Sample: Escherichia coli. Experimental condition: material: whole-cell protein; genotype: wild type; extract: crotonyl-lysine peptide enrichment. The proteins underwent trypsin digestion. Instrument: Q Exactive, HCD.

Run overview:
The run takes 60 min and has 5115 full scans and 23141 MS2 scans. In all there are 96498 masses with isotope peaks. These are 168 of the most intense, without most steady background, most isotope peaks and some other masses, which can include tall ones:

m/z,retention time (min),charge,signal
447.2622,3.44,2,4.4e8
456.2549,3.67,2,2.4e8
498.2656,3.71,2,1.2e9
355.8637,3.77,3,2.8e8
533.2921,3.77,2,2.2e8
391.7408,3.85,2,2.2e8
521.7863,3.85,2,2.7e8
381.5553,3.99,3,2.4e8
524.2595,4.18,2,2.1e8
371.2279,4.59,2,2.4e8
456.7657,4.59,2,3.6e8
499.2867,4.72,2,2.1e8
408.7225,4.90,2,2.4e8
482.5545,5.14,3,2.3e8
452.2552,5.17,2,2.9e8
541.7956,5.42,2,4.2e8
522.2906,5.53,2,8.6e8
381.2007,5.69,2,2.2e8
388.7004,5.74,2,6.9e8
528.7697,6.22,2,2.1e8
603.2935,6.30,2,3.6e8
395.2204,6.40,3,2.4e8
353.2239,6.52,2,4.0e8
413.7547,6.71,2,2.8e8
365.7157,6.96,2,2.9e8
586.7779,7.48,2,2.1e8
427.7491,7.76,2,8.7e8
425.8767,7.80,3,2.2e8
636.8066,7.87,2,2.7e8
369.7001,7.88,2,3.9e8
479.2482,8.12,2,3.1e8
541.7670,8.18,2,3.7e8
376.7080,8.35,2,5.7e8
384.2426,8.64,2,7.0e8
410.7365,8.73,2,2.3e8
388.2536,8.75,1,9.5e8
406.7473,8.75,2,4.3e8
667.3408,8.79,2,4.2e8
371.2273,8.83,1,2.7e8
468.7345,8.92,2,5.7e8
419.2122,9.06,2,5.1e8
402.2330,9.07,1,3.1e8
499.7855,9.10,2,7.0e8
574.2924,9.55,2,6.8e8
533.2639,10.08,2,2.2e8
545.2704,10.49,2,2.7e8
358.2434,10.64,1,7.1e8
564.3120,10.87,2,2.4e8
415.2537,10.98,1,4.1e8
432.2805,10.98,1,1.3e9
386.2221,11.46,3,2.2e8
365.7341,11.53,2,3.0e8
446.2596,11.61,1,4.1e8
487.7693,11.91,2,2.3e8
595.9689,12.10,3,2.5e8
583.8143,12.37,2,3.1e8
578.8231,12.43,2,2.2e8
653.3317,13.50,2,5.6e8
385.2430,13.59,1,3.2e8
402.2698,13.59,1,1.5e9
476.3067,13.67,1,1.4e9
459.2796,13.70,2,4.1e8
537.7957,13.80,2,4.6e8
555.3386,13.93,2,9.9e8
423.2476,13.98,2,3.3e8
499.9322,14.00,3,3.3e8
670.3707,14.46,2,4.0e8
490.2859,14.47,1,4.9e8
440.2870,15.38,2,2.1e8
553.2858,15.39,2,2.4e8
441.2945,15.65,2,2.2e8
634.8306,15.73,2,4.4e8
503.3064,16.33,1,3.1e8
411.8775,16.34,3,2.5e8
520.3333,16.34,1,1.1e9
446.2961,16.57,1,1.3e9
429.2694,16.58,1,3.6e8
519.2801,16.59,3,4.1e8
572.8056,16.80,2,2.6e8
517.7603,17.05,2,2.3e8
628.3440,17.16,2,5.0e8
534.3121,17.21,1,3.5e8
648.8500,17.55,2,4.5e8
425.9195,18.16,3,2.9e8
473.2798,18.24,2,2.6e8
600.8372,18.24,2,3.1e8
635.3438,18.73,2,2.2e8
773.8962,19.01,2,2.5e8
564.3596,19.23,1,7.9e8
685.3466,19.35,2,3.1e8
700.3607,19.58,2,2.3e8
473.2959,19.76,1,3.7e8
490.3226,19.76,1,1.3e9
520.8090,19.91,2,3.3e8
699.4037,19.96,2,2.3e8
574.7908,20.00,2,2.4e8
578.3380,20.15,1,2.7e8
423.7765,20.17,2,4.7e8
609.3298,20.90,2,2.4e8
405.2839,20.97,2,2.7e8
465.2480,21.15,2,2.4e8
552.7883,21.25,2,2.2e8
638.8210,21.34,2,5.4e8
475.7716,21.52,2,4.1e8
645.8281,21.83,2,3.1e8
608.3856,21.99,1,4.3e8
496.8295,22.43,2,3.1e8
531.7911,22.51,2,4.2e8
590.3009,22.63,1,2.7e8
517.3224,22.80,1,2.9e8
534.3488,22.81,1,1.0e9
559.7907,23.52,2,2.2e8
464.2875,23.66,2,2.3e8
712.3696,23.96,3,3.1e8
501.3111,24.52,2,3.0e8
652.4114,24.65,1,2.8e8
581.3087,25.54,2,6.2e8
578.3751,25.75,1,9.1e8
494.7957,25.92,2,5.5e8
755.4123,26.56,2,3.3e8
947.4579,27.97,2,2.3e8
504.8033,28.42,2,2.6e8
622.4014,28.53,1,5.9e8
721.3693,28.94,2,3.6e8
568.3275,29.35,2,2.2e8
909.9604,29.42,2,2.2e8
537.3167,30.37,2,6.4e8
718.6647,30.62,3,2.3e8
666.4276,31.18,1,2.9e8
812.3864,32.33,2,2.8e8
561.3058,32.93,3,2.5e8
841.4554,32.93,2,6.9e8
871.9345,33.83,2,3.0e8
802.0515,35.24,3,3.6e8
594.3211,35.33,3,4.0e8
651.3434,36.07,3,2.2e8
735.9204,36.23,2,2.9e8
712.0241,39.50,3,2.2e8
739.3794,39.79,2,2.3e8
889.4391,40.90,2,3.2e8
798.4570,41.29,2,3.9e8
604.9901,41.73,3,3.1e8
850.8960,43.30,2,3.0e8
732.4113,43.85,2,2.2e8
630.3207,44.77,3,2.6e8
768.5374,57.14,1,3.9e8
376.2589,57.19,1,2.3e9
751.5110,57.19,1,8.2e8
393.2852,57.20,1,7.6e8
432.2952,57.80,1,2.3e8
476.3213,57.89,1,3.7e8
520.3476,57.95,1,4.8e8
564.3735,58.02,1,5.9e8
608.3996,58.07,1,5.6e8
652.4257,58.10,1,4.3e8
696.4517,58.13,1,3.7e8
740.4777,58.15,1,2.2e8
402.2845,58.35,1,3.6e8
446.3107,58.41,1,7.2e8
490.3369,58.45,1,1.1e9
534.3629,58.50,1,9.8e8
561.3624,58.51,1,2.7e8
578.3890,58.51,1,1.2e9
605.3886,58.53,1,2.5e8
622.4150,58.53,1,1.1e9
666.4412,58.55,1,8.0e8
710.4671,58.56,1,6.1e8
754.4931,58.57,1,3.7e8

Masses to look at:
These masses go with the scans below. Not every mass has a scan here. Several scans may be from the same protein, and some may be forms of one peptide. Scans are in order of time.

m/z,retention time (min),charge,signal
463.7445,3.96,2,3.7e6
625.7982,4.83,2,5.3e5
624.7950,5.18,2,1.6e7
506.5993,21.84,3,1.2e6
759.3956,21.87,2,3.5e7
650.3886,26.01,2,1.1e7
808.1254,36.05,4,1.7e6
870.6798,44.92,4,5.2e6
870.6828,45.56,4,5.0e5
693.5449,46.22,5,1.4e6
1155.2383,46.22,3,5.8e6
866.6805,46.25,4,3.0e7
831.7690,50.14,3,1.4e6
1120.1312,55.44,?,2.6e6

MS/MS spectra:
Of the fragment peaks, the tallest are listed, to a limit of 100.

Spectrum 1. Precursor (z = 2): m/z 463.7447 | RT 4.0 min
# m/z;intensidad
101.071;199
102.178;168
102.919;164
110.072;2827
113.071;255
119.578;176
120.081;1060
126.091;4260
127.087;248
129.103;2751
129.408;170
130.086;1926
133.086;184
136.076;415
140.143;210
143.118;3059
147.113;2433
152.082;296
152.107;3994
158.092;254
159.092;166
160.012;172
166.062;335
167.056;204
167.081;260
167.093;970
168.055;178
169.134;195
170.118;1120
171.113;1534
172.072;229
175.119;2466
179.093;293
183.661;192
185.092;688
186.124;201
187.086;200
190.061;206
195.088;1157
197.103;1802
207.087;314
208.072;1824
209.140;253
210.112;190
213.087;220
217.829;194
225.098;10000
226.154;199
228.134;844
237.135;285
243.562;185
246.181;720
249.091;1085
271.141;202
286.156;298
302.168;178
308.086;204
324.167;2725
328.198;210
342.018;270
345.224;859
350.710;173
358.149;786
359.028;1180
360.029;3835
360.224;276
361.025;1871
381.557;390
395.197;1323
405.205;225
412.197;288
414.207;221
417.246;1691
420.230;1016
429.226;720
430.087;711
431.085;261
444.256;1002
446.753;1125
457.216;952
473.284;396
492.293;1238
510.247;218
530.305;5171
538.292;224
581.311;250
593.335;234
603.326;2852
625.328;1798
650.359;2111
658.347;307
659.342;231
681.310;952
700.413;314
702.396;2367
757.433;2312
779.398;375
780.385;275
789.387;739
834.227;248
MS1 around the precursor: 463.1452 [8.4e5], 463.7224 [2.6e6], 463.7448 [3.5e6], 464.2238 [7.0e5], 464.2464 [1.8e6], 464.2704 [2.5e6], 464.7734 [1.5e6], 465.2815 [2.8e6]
Ions assigned:
147.11 → y1+ +K
246.18 → y2+ +V
360.22 → y3+ +N
417.25 → y4+ +G
603.33 → y5+ +W
302.17 → y5++
702.40 → y6+ +V
420.23 → y7++ +H
225.10 → b2+ +SH
324.17 → b3+ +V
510.25 → b4+ +W
681.31 → b6+ +GN
780.39 → b7+ +V
129.10 → y1-H2O+
130.09 → y1-NH3+
207.09 → b2-H2O+
197.10 → a2+
271.14 → GNV internal
358.15 → WGN internal
110.07 → immonium H
159.09 → immonium W
Shortlist: {"SHVWGNVK": "99%"}
Protein: 3-oxoacyl-[acyl-carrier-protein] synthase 1 (fabB, P0A953)

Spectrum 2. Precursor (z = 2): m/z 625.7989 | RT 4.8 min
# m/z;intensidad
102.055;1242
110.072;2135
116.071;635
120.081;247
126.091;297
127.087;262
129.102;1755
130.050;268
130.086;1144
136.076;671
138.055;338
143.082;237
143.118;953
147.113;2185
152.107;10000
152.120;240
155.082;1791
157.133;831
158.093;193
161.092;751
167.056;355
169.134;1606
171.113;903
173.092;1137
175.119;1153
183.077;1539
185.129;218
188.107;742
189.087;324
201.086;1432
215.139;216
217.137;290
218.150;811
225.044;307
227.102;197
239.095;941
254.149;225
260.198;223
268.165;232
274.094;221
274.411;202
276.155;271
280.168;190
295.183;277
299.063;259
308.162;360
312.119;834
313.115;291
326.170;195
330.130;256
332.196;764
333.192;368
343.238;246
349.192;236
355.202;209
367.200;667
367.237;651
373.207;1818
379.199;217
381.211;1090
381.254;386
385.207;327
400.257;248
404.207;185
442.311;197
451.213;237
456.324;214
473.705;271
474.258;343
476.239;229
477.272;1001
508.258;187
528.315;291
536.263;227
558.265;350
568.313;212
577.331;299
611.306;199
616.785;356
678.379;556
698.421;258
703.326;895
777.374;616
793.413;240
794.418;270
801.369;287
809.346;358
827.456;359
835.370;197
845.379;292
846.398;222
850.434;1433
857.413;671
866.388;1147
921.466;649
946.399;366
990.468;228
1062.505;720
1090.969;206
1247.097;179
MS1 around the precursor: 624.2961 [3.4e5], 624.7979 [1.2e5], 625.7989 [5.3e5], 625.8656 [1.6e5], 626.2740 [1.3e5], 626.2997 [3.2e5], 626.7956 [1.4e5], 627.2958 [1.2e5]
Ions assigned:
147.11 → y1+ +K
276.16 → y2+ +E
373.21 → y3+ +P
474.26 → y4+ +T
703.33 → y6+ +ND
866.39 → y7+ +Y
1062.51 → y8+ +K(cr)
189.09 → b2+ +ST
385.21 → b3+ +K(cr)
129.10 → y1-H2O+
130.09 → y1-NH3+
367.20 → b3-H2O+
161.09 → a2+
102.06 → immonium E
136.08 → immonium Y
Shortlist: {"STK(cr)YNDTPEK": "90%"}
Protein: 3-oxoacyl-[acyl-carrier-protein] synthase 1 (fabB, P0A953)

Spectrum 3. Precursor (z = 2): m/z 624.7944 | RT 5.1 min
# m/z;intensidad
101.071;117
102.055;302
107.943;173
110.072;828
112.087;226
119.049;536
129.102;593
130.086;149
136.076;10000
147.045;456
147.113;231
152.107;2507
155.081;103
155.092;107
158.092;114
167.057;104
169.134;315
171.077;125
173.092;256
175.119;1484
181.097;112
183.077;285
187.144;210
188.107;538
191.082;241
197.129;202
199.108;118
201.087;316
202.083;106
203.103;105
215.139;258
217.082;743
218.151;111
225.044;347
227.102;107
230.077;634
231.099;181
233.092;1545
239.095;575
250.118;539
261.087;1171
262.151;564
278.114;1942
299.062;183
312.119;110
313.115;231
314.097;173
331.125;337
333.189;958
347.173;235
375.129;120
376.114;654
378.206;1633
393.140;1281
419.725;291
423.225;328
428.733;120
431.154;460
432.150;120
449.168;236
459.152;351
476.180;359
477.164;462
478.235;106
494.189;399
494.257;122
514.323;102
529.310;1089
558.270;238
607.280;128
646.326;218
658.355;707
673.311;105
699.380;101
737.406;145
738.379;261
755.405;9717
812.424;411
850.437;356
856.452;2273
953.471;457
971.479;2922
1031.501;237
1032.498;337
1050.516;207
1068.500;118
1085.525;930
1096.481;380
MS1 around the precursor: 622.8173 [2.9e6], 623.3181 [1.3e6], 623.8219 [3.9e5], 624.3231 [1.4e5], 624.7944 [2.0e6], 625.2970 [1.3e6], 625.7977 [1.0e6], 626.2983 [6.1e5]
Ions assigned:
175.12 → y1+ +R
262.15 → y2+ +S
333.19 → y3+ +A
529.31 → y4+ +K(cr)
658.36 → y5+ +E
755.41 → y6+ +P
378.21 → y6++
856.45 → y7+ +T
428.73 → y7++
971.48 → y8+ +D
1085.53 → y9+ +N
278.11 → b2+ +YN
393.14 → b3+ +D
494.19 → b4+ +T
158.09 → y1-NH3+
738.38 → y6-NH3+
419.73 → y7-H2O++
953.47 → y8-H2O+
1068.50 → y9-NH3+
261.09 → b2-NH3+
375.13 → b3-H2O+
376.11 → b3-NH3+
476.18 → b4-H2O+
477.16 → b4-NH3+
250.12 → a2+
181.10 → TP-H2O internal
199.11 → TP internal
202.08 → ND-CO internal
217.08 → DT internal
227.10 → PE internal
230.08 → ND internal
313.12 → NDT-H2O internal
331.13 → NDT internal
423.23 → PEK(cr) internal
102.06 → immonium E
112.09 → immonium R-NH3
136.08 → immonium Y
Shortlist: {"YNDTPEK(cr)ASR": "99%"}
Protein: 3-oxoacyl-[acyl-carrier-protein] synthase 1 (fabB, P0A953)

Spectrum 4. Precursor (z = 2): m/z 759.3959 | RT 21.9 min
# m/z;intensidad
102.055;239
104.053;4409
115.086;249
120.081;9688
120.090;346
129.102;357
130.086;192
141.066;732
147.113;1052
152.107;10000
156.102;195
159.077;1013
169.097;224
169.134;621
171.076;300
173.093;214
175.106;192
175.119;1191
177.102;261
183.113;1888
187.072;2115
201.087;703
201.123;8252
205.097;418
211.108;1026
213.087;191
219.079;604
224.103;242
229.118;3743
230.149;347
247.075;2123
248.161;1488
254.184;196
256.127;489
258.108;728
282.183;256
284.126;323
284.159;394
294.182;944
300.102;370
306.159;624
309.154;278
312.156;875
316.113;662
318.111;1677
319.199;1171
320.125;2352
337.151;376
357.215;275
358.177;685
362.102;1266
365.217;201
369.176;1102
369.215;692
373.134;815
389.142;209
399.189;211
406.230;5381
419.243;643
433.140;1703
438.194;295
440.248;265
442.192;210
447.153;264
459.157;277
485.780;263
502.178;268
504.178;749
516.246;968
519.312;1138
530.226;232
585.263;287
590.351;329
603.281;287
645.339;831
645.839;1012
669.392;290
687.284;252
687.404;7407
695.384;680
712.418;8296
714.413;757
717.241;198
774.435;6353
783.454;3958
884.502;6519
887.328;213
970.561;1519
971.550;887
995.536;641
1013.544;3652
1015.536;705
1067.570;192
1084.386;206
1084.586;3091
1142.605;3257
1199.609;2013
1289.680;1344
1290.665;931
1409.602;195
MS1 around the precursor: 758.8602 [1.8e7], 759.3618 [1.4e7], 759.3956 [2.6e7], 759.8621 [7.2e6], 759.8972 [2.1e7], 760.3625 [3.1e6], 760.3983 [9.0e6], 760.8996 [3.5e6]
Ions assigned:
147.11 → y1+ +K
248.16 → y2+ +T
319.20 → y3+ +A
406.23 → y4+ +S
519.31 → y5+ +I
590.35 → y6+ +A
687.40 → y7+ +P
774.44 → y8+ +S
970.56 → y9+ +K(cr)
485.78 → y9++
1142.61 → y11+ +GD
1289.68 → y12+ +F
645.34 → y12++
229.12 → b2+ +EV
1199.61 → b11+
129.10 → y1-H2O+
130.09 → y1-NH3+
230.15 → y2-H2O+
669.39 → y7-H2O+
1067.57 → y10-H2O+
211.11 → b2-H2O+
358.18 → b3-H2O+
530.23 → b5-H2O+
102.06 → a1+
201.12 → a2+
141.07 → SA-H2O internal
159.08 → SA internal
169.10 → PA internal
173.09 → AT internal
177.10 → FG-CO internal
205.10 → FG internal
256.13 → SPA internal
282.18 → PAI internal
284.16 → K(cr)S internal
312.16 → DK(cr) internal
320.13 → FGD internal
369.18 → GDK(cr) internal
369.22 → SPAI internal
399.19 → DK(cr)S internal
440.25 → PAISA internal
516.25 → FGDK(cr) internal
120.08 → immonium F
645.84 → y12++ isotope
Shortlist: {"EVFGDK(cr)SPAISATK": "99%"}
Protein: 3-oxoacyl-[acyl-carrier-protein] synthase 1 (fabB, P0A953)

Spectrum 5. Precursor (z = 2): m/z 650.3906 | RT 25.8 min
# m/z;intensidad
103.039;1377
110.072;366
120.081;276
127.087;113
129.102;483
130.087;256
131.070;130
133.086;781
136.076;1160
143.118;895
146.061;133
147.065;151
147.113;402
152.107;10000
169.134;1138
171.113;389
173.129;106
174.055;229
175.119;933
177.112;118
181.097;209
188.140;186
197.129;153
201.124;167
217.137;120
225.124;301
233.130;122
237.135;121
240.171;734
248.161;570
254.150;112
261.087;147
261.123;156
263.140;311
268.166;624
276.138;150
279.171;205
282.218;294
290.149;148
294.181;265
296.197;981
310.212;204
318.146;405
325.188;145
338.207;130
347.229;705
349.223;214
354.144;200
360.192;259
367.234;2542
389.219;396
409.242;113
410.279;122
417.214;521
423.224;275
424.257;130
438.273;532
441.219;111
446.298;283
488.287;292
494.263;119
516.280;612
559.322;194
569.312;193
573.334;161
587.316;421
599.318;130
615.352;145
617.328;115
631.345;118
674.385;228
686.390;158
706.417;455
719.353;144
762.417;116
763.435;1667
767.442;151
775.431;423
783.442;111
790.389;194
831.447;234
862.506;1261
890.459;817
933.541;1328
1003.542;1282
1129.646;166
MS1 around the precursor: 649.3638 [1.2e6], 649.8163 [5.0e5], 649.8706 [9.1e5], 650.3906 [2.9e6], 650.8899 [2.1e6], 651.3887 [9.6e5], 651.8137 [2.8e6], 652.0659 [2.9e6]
Ions assigned:
147.11 → y1+ +K
248.16 → y2+ +T
347.23 → y3+ +V
446.30 → y4+ +V
706.42 → y6+ +PY
763.44 → y7+ +G
862.51 → y8+ +V
933.54 → y9+ +A
171.11 → b2+ +GL
367.23 → b3+ +K(cr)
438.27 → b4+ +A
129.10 → y1-H2O+
130.09 → y1-NH3+
349.22 → b3-H2O+
674.39 → b7-NH3+
143.12 → a2+
410.28 → a4+
254.15 → VGP internal
318.15 → GPY internal
325.19 → AVGP internal
360.19 → PYV internal
417.21 → VGPY internal
424.26 → K(cr)AVG internal
136.08 → immonium Y
Shortlist: {"GLK(cr)AVGPYVVTK": "99%"}
Protein: 3-oxoacyl-[acyl-carrier-protein] synthase 1 (fabB, P0A953)

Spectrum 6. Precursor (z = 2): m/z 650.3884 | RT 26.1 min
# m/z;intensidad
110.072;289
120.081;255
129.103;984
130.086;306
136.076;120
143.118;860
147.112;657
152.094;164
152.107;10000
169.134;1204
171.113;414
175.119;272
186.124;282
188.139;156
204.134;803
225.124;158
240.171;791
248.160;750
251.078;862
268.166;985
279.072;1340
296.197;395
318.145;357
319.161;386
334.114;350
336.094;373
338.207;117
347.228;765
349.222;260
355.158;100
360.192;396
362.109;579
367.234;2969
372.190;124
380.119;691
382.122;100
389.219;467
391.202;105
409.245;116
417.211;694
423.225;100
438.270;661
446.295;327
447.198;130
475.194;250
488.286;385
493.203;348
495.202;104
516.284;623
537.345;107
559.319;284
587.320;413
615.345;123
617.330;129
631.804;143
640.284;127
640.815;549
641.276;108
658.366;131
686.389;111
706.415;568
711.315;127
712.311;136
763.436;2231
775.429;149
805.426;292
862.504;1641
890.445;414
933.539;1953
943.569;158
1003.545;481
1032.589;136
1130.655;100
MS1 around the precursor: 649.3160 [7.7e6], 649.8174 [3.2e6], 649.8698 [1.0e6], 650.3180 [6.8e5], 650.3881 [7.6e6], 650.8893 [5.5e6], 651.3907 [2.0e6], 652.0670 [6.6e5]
Same precursor as scan 5 and at about the same time. The peaks in common include scan 5's y1+, y2+, y3+, y4+, y6+, y7+, y8+ and y9+.
Ions assigned:
147.11 → y1+ +K
248.16 → y2+ +T
347.23 → y3+ +V
446.30 → y4+ +V
706.42 → y6+ +PY
763.44 → y7+ +G
862.50 → y8+ +V
933.54 → y9+ +A
171.11 → b2+ +GL
367.23 → b3+ +K(cr)
438.27 → b4+ +A
537.35 → b5+ +V
129.10 → y1-H2O+
130.09 → y1-NH3+
349.22 → b3-H2O+
143.12 → a2+
318.15 → GPY internal
360.19 → PYV internal
417.21 → VGPY internal
136.08 → immonium Y
Shortlist: {"GLK(cr)AVGPYVVTK": "99%"}
Protein: 3-oxoacyl-[acyl-carrier-protein] synthase 1 (fabB, P0A953)

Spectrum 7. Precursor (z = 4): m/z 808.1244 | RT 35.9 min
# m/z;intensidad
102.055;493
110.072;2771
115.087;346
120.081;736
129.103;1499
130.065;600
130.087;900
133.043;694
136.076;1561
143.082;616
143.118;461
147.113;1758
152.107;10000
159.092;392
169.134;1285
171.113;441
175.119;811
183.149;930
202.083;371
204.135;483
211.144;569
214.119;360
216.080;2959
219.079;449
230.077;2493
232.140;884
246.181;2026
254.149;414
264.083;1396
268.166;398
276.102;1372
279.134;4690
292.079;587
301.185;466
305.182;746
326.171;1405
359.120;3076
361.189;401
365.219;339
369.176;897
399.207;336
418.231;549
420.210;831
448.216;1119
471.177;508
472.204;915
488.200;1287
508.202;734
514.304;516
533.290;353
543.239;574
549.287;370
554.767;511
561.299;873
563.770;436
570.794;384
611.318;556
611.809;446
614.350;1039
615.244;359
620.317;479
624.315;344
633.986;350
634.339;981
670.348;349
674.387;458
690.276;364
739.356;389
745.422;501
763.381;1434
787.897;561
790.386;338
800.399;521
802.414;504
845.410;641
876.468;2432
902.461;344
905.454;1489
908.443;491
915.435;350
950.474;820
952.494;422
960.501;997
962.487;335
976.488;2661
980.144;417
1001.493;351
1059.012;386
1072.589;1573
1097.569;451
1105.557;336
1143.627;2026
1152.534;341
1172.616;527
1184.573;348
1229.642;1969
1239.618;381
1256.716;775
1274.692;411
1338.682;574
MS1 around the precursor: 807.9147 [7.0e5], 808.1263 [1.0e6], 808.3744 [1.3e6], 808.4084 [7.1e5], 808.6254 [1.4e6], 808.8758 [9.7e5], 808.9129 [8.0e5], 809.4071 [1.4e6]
Ions assigned:
147.11 → y1+ +K
246.18 → y2+ +V
418.23 → y4+ +GD
614.35 → y6+ +PV
960.50 → y10+
1097.57 → y11+ +H
549.29 → y11++
787.90 → y15++
845.41 → y16++ +D
950.47 → y18++ +PI
633.99 → y18+++
980.14 → y27+++
292.08 → b2+ +C(cam)M
488.20 → b3+ +K(cr)
690.28 → b5+ +MA
508.20 → b8++ +MHG
615.24 → b10++ +VD
129.10 → y1-H2O+
130.09 → y1-NH3+
471.18 → b3-NH3+
133.04 → a1+
264.08 → a2+
254.15 → PVG internal
326.17 → PID internal
369.18 → PVGD internal
399.21 → K(cr)MA internal
110.07 → immonium H
136.08 → immonium Y
Shortlist: {"C(cam)MK(cr)MAMHGVDTPIDYLNSHGTSTPVGDVK": "99%"}
Protein: 3-oxoacyl-[acyl-carrier-protein] synthase 1 (fabB, P0A953)

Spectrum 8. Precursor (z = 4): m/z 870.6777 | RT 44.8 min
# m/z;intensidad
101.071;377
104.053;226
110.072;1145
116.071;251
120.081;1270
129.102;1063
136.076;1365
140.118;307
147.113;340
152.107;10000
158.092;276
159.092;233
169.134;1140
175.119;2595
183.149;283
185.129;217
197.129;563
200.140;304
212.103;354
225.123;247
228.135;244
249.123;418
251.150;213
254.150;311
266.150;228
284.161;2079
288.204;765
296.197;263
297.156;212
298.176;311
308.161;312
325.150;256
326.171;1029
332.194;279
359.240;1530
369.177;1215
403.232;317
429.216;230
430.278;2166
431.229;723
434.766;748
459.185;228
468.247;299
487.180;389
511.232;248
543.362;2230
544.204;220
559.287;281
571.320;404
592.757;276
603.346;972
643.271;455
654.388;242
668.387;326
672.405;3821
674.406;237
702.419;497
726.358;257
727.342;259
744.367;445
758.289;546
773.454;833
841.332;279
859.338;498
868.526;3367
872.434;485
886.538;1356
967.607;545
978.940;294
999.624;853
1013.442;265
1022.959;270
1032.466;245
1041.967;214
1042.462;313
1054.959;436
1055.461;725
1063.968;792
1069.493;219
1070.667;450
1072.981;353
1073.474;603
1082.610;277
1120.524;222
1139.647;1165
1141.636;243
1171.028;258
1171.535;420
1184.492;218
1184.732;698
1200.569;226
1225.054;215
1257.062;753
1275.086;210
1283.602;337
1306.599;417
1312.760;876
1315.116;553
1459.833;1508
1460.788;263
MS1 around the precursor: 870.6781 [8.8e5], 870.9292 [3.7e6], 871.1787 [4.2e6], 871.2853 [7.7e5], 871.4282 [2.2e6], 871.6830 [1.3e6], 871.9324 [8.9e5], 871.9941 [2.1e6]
Ions assigned:
175.12 → y1+ +R
288.20 → y2+ +I
359.24 → y3+ +A
430.28 → y4+ +A
543.36 → y5+ +L
672.41 → y6+ +E
868.53 → y7+ +K(cr)
434.77 → y7++
967.61 → y8+ +V
1082.61 → y9+ +D
1139.65 → y10+ +G
668.39 → y12++ +PV
487.18 → b4+
544.20 → b5+ +G
643.27 → b6+ +V
758.29 → b7+ +D
859.34 → b8+ +T
1069.49 → b10+ +PI
1184.49 → b11+ +D
592.76 → b11++
978.94 → b18++
1072.98 → b20++ +ST
1171.03 → b22++ +PV
1257.06 → b24++ +GD
1306.60 → b25++ +V
158.09 → y1-NH3+
654.39 → y6-H2O+
841.33 → b8-H2O+
1013.44 → b19-H2O++
1063.97 → b20-H2O++
459.19 → a4+
169.13 → PV-CO internal
185.13 → LA internal
197.13 → PV internal
200.14 → LN-CO internal
228.14 → LN internal
254.15 → PVG internal
296.20 → VK(cr) internal
298.18 → TPV internal
308.16 → K(cr)E-H2O internal
326.17 → K(cr)E internal
369.18 → PVGD internal
468.25 → GDVK(cr) internal
104.05 → immonium M
110.07 → immonium H
136.08 → immonium Y
1073.47 → b20++ isotope
1171.54 → b22++ isotope
Shortlist: {"MAM(ox)HGVDTPIDYLNSHGTSTPVGDVK(cr)ELAAIR": "65%", "M(ox)AMHGVDTPIDYLNSHGTSTPVGDVK(cr)ELAAIR": "35%"}
Same sequence; the site is what is uncertain.
Protein: 3-oxoacyl-[acyl-carrier-protein] synthase 1 (fabB, P0A953)

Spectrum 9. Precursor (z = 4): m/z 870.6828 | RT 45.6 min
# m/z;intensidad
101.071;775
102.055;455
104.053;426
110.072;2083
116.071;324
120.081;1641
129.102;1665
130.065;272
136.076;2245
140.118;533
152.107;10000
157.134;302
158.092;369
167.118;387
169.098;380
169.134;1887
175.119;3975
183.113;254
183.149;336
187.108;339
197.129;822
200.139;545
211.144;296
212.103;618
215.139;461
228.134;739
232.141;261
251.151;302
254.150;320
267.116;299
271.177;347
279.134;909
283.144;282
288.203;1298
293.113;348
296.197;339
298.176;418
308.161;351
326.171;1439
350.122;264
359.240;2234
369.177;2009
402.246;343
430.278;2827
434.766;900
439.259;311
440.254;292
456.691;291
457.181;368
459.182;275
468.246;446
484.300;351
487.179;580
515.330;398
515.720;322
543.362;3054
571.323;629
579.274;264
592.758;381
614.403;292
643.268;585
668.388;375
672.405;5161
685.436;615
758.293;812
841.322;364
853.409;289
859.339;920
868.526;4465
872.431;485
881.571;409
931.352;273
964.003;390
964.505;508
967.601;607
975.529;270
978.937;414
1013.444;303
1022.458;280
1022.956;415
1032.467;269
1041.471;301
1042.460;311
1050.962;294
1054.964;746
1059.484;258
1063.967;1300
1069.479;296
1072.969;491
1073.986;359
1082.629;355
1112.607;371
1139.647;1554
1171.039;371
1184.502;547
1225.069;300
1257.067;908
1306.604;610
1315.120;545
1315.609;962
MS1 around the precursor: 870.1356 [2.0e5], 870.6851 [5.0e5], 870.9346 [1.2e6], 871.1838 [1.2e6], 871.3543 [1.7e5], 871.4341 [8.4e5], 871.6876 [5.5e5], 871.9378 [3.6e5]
Ions assigned:
175.12 → y1+ +R
288.20 → y2+ +I
359.24 → y3+ +A
430.28 → y4+ +A
543.36 → y5+ +L
672.41 → y6+ +E
868.53 → y7+ +K(cr)
434.77 → y7++
967.60 → y8+ +V
484.30 → y8++
1082.63 → y9+ +D
1139.65 → y10+ +G
668.39 → y12++ +PV
350.12 → b3+ +MAM(ox)
487.18 → b4+ +H
643.27 → b6+ +GV
758.29 → b7+ +D
859.34 → b8+ +T
1069.48 → b10+ +PI
1184.50 → b11+ +D
592.76 → b11++
978.94 → b18++
1022.46 → b19++ +S
1072.97 → b20++ +T
1171.04 → b22++ +PV
1257.07 → b24++ +GD
1306.60 → b25++ +V
158.09 → y1-NH3+
271.18 → y2-NH3+
579.27 → b6-CH4SO+
841.32 → b8-H2O+
1013.44 → b19-H2O++
1063.97 → b20-H2O++
459.18 → a4+
169.13 → PV-CO internal
183.15 → PI-CO internal
197.13 → PV internal
200.14 → LN-CO internal
211.14 → PI internal
228.13 → LN internal
254.15 → PVG internal
296.20 → VK(cr) internal
298.18 → TPV internal
308.16 → K(cr)E-H2O internal
326.17 → K(cr)E internal
369.18 → PVGD internal
468.25 → GDVK(cr) internal
102.06 → immonium E
104.05 → immonium M
110.07 → immonium H
136.08 → immonium Y
1022.96 → b19++ isotope
Shortlist: {"MAM(ox)HGVDTPIDYLNSHGTSTPVGDVK(cr)ELAAIR": "65%", "M(ox)AMHGVDTPIDYLNSHGTSTPVGDVK(cr)ELAAIR": "35%"}
Same sequence; the site is what is uncertain.
Protein: 3-oxoacyl-[acyl-carrier-protein] synthase 1 (fabB, P0A953)

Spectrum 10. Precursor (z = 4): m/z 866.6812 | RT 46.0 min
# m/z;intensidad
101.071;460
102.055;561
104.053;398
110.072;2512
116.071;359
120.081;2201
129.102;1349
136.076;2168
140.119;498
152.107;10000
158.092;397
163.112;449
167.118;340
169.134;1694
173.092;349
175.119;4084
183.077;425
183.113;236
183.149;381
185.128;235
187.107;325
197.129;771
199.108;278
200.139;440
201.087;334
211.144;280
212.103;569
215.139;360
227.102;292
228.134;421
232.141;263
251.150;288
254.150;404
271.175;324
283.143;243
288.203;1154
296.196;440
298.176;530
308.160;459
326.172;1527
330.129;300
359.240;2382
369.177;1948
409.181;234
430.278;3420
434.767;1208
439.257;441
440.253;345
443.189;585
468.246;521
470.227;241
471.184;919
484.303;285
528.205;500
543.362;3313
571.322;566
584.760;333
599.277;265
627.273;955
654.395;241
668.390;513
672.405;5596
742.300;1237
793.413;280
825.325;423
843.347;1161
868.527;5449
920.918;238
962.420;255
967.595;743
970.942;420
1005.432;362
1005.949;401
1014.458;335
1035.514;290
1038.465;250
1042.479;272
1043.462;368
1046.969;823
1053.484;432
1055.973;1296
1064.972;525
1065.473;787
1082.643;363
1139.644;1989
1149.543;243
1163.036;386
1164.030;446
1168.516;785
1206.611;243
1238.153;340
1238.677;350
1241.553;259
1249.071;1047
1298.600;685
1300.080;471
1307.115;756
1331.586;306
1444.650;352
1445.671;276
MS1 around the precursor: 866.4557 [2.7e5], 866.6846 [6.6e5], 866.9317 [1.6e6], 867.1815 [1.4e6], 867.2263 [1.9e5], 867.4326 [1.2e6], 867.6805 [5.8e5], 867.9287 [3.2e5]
Ions assigned:
175.12 → y1+ +R
288.20 → y2+ +I
359.24 → y3+ +A
430.28 → y4+ +A
543.36 → y5+ +L
672.41 → y6+ +E
868.53 → y7+ +K(cr)
434.77 → y7++
967.60 → y8+ +V
484.30 → y8++
1139.64 → y10+ +GD
668.39 → y12++ +PV
471.18 → b4+
528.21 → b5+ +G
627.27 → b6+ +V
742.30 → b7+ +D
843.35 → b8+ +T
1053.48 → b10+ +PI
1168.52 → b11+ +D
584.76 → b11++
1331.59 → b12+ +Y
1444.65 → b13+ +L
970.94 → b18++
1014.46 → b19++ +S
1064.97 → b20++ +T
1163.04 → b22++ +PV
1249.07 → b24++ +GD
1298.60 → b25++ +V
158.09 → y1-NH3+
271.18 → y2-NH3+
654.40 → y6-H2O+
962.42 → b18-NH3++
1005.43 → b19-H2O++
1005.95 → b19-NH3++
1055.97 → b20-H2O++
443.19 → a4+
599.28 → a6+
169.13 → PV-CO internal
183.15 → PI-CO internal
185.13 → LA internal
197.13 → PV internal
199.11 → TP internal
200.14 → LN-CO internal
211.14 → PI internal
228.13 → LN internal
254.15 → PVG internal
296.20 → VK(cr) internal
298.18 → TPV internal
308.16 → K(cr)E-H2O internal
326.17 → K(cr)E internal
369.18 → PVGD internal
409.18 → HGVD internal
439.26 → K(cr)EL internal
468.25 → GDVK(cr) internal
102.06 → immonium E
104.05 → immonium M
110.07 → immonium H
136.08 → immonium Y
1065.47 → b20++ isotope
Shortlist: {"MAMHGVDTPIDYLNSHGTSTPVGDVK(cr)ELAAIR": "99%"}
Protein: 3-oxoacyl-[acyl-carrier-protein] synthase 1 (fabB, P0A953)

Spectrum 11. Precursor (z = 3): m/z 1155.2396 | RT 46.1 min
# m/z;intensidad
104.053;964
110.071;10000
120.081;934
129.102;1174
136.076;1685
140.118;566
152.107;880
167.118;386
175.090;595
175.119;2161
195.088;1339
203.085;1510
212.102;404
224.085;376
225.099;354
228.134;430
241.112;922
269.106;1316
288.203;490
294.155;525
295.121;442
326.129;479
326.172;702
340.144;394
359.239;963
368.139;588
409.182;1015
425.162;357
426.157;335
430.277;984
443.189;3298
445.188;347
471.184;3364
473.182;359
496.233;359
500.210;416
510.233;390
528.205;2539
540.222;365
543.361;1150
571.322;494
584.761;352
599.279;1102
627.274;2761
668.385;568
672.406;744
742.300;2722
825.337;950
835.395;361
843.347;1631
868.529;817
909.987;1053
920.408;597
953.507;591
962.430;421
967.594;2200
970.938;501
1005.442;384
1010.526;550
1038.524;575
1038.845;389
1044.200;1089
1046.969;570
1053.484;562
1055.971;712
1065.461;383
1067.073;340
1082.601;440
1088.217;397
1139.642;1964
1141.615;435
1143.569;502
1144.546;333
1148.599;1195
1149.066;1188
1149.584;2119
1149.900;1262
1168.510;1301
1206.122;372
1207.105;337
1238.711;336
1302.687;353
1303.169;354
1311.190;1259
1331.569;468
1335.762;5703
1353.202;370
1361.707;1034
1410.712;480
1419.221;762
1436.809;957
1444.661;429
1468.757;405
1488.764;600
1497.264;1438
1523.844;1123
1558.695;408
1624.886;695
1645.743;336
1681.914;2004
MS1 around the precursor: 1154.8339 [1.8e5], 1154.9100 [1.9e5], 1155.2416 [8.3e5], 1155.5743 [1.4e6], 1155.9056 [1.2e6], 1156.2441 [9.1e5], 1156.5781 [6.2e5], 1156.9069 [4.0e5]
Same neutral mass as scan 10, in a different charge state and at about the same time. Shared peaks include that scan's y3+, y4+, y5+, y6+, y7+, y8+, y10+ and y12++.
Ions assigned:
175.12 → y1+ +R
288.20 → y2+ +I
359.24 → y3+ +A
430.28 → y4+ +A
543.36 → y5+ +L
672.41 → y6+ +E
868.53 → y7+ +K(cr)
967.59 → y8+ +V
1139.64 → y10+ +GD
1238.71 → y11+ +V
1335.76 → y12+ +P
668.39 → y12++
1436.81 → y13+ +T
1523.84 → y14+ +S
1624.89 → y15+ +T
1681.91 → y16+ +G
909.99 → y17++ +H
953.51 → y18++ +S
1010.53 → y19++ +N
1067.07 → y20++ +L
1148.60 → y21++ +Y
1206.12 → y22++ +D
1311.19 → y24++ +PI
1361.71 → y25++ +T
1419.22 → y26++ +D
1468.76 → y27++ +V
1497.26 → y28++ +G
1044.20 → y29+++ +H
203.09 → b2+ +MA
471.18 → b4+ +MH
528.21 → b5+ +G
627.27 → b6+ +V
742.30 → b7+ +D
843.35 → b8+ +T
1053.48 → b10+ +PI
1168.51 → b11+ +D
584.76 → b11++
1331.57 → b12+ +Y
1444.66 → b13+ +L
1558.70 → b14+ +N
1645.74 → b15+ +S
920.41 → b17++ +HG
970.94 → b18++ +T
1353.20 → y25-NH3++
1410.71 → y26-NH3++
1488.76 → y28-NH3++
825.34 → b8-H2O+
962.43 → b18-NH3++
1005.44 → b19-H2O++
1055.97 → b20-H2O++
175.09 → a2+
443.19 → a4+
500.21 → a5+
599.28 → a6+
195.09 → HG internal
225.10 → SH internal
228.13 → LN internal
241.11 → MH-CO internal
269.11 → MH internal
294.16 → HGV internal
326.13 → MHG internal
326.17 → K(cr)E internal
340.14 → AMH internal
409.18 → HGVD internal
104.05 → immonium M
110.07 → immonium H
136.08 → immonium Y
Shortlist: {"MAMHGVDTPIDYLNSHGTSTPVGDVK(cr)ELAAIR": "99%"}
Protein: 3-oxoacyl-[acyl-carrier-protein] synthase 1 (fabB, P0A953)

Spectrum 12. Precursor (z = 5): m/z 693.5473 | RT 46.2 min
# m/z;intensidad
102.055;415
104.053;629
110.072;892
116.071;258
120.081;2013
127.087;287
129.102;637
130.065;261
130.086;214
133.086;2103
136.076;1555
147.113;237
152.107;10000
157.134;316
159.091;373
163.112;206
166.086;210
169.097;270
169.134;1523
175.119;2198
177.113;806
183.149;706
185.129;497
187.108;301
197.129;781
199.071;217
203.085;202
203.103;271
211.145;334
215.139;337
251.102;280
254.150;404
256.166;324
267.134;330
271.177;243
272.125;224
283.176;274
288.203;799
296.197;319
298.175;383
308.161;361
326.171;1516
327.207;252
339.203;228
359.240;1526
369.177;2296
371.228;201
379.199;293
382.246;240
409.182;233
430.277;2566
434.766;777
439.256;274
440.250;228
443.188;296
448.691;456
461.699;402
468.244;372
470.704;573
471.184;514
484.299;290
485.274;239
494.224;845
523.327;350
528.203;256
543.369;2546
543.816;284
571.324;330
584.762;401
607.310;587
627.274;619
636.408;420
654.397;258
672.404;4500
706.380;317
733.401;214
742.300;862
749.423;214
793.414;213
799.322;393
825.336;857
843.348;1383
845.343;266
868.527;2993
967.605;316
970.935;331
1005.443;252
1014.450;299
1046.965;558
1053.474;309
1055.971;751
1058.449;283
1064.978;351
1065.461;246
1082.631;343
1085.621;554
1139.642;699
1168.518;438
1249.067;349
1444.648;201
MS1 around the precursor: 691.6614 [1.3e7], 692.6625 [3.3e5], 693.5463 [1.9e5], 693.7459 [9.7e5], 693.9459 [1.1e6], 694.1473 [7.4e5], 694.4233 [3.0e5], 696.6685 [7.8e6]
Same neutral mass as scan 11, at another charge and at about the same time. Shared peaks include scan 11's b18++, y1+, y2+, y3+, y4+, y6+, y7+ and y10+.
Ions assigned:
175.12 → y1+ +R
288.20 → y2+ +I
359.24 → y3+ +A
430.28 → y4+ +A
672.40 → y6+ +EL
868.53 → y7+ +K(cr)
434.77 → y7++
484.30 → y8++ +V
1082.63 → y9+ +D
1139.64 → y10+ +G
203.09 → b2+ +MA
471.18 → b4+ +MH
528.20 → b5+ +G
627.27 → b6+ +V
742.30 → b7+ +D
843.35 → b8+ +T
470.70 → b9++ +P
1053.47 → b10+ +I
1168.52 → b11+ +D
584.76 → b11++
1444.65 → b13+ +YL
970.94 → b18++
1014.45 → b19++ +S
1064.98 → b20++ +T
1249.07 → b24++
271.18 → y2-NH3+
654.40 → y6-H2O+
825.34 → b8-H2O+
461.70 → b9-H2O++
1005.44 → b19-H2O++
1055.97 → b20-H2O++
443.19 → a4+
157.13 → LA-CO internal
169.13 → PV-CO internal
183.15 → PI-CO internal
185.13 → LA internal
197.13 → PV internal
211.15 → PI internal
254.15 → PVG internal
256.17 → LAA internal
272.13 → GVD internal
296.20 → VK(cr) internal
298.18 → TPV internal
308.16 → K(cr)E-H2O internal
326.17 → K(cr)E internal
369.18 → PVGD internal
409.18 → HGVD internal
439.26 → K(cr)EL internal
468.24 → GDVK(cr) internal
102.06 → immonium E
104.05 → immonium M
110.07 → immonium H
136.08 → immonium Y
Shortlist: {"MAMHGVDTPIDYLNSHGTSTPVGDVK(cr)ELAAIR": "99%"}
Protein: 3-oxoacyl-[acyl-carrier-protein] synthase 1 (fabB, P0A953)

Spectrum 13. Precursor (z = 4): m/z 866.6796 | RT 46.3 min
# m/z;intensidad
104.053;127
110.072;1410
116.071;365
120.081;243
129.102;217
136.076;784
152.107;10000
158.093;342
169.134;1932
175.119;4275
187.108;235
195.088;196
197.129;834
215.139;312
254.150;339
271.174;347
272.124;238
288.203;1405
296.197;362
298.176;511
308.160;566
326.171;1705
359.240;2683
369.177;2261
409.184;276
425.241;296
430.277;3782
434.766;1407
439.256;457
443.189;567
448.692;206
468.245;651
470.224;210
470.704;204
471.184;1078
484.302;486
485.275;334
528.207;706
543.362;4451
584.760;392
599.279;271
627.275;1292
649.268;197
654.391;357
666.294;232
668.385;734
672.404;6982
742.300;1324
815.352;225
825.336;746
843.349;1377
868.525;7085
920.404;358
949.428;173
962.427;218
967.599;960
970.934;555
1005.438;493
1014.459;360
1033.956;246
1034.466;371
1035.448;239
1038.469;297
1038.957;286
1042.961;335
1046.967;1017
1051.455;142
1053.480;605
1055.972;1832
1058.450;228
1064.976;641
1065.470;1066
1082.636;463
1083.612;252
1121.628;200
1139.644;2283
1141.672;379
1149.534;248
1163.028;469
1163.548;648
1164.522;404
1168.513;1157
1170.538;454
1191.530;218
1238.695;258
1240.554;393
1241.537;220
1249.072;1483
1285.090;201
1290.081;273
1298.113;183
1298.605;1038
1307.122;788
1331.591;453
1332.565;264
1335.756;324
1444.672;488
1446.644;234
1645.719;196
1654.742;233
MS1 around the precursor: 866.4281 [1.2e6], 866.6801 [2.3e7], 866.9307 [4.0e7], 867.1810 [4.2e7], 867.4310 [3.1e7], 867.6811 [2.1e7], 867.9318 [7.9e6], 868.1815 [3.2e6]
Same precursor as scan 10 and at about the same time. Shared peaks include scan 10's y5+, y6+, y7+, y7++, y8+, y8++, y10+ and y12++.
Ions assigned:
175.12 → y1+ +R
288.20 → y2+ +I
359.24 → y3+ +A
430.28 → y4+ +A
543.36 → y5+ +L
672.40 → y6+ +E
868.53 → y7+ +K(cr)
434.77 → y7++
967.60 → y8+ +V
484.30 → y8++
1139.64 → y10+ +GD
1335.76 → y12+ +PV
668.39 → y12++
471.18 → b4+
528.21 → b5+ +G
627.28 → b6+ +V
742.30 → b7+ +D
843.35 → b8+ +T
470.70 → b9++ +P
1053.48 → b10+ +I
1168.51 → b11+ +D
584.76 → b11++
1331.59 → b12+ +Y
666.29 → b12++
1444.67 → b13+ +L
1645.72 → b15+ +NS
920.40 → b17++ +HG
970.93 → b18++ +T
1014.46 → b19++ +S
1064.98 → b20++ +T
1163.03 → b22++ +PV
1249.07 → b24++ +GD
1298.61 → b25++ +V
158.09 → y1-NH3+
271.17 → y2-NH3+
654.39 → y6-H2O+
1121.63 → y10-H2O+
825.34 → b8-H2O+
962.43 → b18-NH3++
1005.44 → b19-H2O++
1055.97 → b20-H2O++
1240.55 → b24-NH3++
1290.08 → b25-NH3++
443.19 → a4+
599.28 → a6+
815.35 → a8+
169.13 → PV-CO internal
195.09 → HG internal
197.13 → PV internal
254.15 → PVG internal
272.12 → GVD internal
296.20 → VK(cr) internal
298.18 → TPV internal
308.16 → K(cr)E-H2O internal
326.17 → K(cr)E internal
369.18 → PVGD internal
409.18 → HGVD internal
425.24 → VK(cr)E internal
439.26 → K(cr)EL internal
468.25 → GDVK(cr) internal
104.05 → immonium M
110.07 → immonium H
136.08 → immonium Y
1065.47 → b20++ isotope
Shortlist: {"MAMHGVDTPIDYLNSHGTSTPVGDVK(cr)ELAAIR": "99%"}
Protein: 3-oxoacyl-[acyl-carrier-protein] synthase 1 (fabB, P0A953)

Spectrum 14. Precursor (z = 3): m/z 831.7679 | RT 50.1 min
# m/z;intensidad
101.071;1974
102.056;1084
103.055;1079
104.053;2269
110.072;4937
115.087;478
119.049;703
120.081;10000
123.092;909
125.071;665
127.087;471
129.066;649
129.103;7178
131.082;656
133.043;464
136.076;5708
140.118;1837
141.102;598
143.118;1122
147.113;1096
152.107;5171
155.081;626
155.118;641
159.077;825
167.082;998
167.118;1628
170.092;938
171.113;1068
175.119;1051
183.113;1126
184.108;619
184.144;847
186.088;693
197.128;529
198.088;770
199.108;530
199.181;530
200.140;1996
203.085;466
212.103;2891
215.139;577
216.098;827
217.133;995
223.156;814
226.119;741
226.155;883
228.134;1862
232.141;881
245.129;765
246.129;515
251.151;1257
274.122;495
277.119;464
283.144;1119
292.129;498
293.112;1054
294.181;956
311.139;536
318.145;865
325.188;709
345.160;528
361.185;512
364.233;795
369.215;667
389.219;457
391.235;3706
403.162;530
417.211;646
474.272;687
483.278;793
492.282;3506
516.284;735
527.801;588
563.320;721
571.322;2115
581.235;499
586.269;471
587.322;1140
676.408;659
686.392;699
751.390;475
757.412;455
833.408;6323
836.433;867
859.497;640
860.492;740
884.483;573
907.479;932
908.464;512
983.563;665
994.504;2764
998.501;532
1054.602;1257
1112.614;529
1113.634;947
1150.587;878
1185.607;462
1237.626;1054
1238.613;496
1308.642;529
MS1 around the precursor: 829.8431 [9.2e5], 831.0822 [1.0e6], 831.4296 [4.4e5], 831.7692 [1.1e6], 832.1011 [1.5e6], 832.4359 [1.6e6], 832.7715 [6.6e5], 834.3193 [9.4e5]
Ions assigned:
147.11 → y1+ +K
294.18 → y2+ +F
391.24 → y3+ +P
492.28 → y4+ +T
563.32 → y5+ +A
676.41 → y6+ +L
836.43 → y7+ +C(cam)
907.48 → y8+ +A
994.50 → y9+ +S
1150.59 → y11+ +GV
1237.63 → y12+ +S
1308.64 → y13+ +A
171.11 → b2+ +AV
228.13 → b3+ +G
325.19 → b4+ +P
587.32 → b6+ +YV
686.39 → b7+ +V
983.56 → b9+ +TK(cr)
1054.60 → b10+ +A
527.80 → b10++
129.10 → y1-H2O+
474.27 → y4-H2O+
483.28 → b9-H2O++
143.12 → a2+
200.14 → a3+
198.09 → ASG-H2O internal
216.10 → ASG internal
274.12 → AMA internal
318.15 → GPY internal
345.16 → AC(cam)L internal
369.22 → TK(cr)A internal
417.21 → VGPY internal
104.05 → immonium M
120.08 → immonium F
133.04 → immonium C(cam)
136.08 → immonium Y
Shortlist: {"AVGPYVVTK(cr)AMASGVSAC(cam)LATPFK": "99%"}
Protein: 3-oxoacyl-[acyl-carrier-protein] synthase 1 (fabB, P0A953)

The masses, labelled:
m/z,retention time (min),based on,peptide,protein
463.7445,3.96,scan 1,SHVWGNVK,fabB
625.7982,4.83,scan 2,STK(cr)YNDTPEK,fabB
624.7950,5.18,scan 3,YNDTPEK(cr)ASR,fabB
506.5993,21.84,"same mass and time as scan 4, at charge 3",EVFGDK(cr)SPAISATK,fabB
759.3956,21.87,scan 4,EVFGDK(cr)SPAISATK,fabB
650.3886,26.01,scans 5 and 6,GLK(cr)AVGPYVVTK,fabB
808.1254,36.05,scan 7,C(cam)MK(cr)MAMHGVDTPIDYLNSHGTSTPVGDVK,fabB
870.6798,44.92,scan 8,MAM(ox)HGVDTPIDYLNSHGTSTPVGDVK(cr)ELAAIR (site uncertain),fabB
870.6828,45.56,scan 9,MAM(ox)HGVDTPIDYLNSHGTSTPVGDVK(cr)ELAAIR (site uncertain),fabB
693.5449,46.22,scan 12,MAMHGVDTPIDYLNSHGTSTPVGDVK(cr)ELAAIR,fabB
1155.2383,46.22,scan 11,MAMHGVDTPIDYLNSHGTSTPVGDVK(cr)ELAAIR,fabB
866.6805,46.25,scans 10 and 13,MAMHGVDTPIDYLNSHGTSTPVGDVK(cr)ELAAIR,fabB
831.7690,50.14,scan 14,AVGPYVVTK(cr)AMASGVSAC(cam)LATPFK,fabB
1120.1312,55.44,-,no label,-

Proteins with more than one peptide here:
- Scans 1, 2, 3, 4, 5, 6, 7, 8, 9, 10, 11, 12, 13 and 14: 8 peptides of 3-oxoacyl-[acyl-carrier-protein] synthase 1 (fabB, P0A953). These scans cover residues 46-53, 125-151, 208-220 and 280-328 of its 406 residues.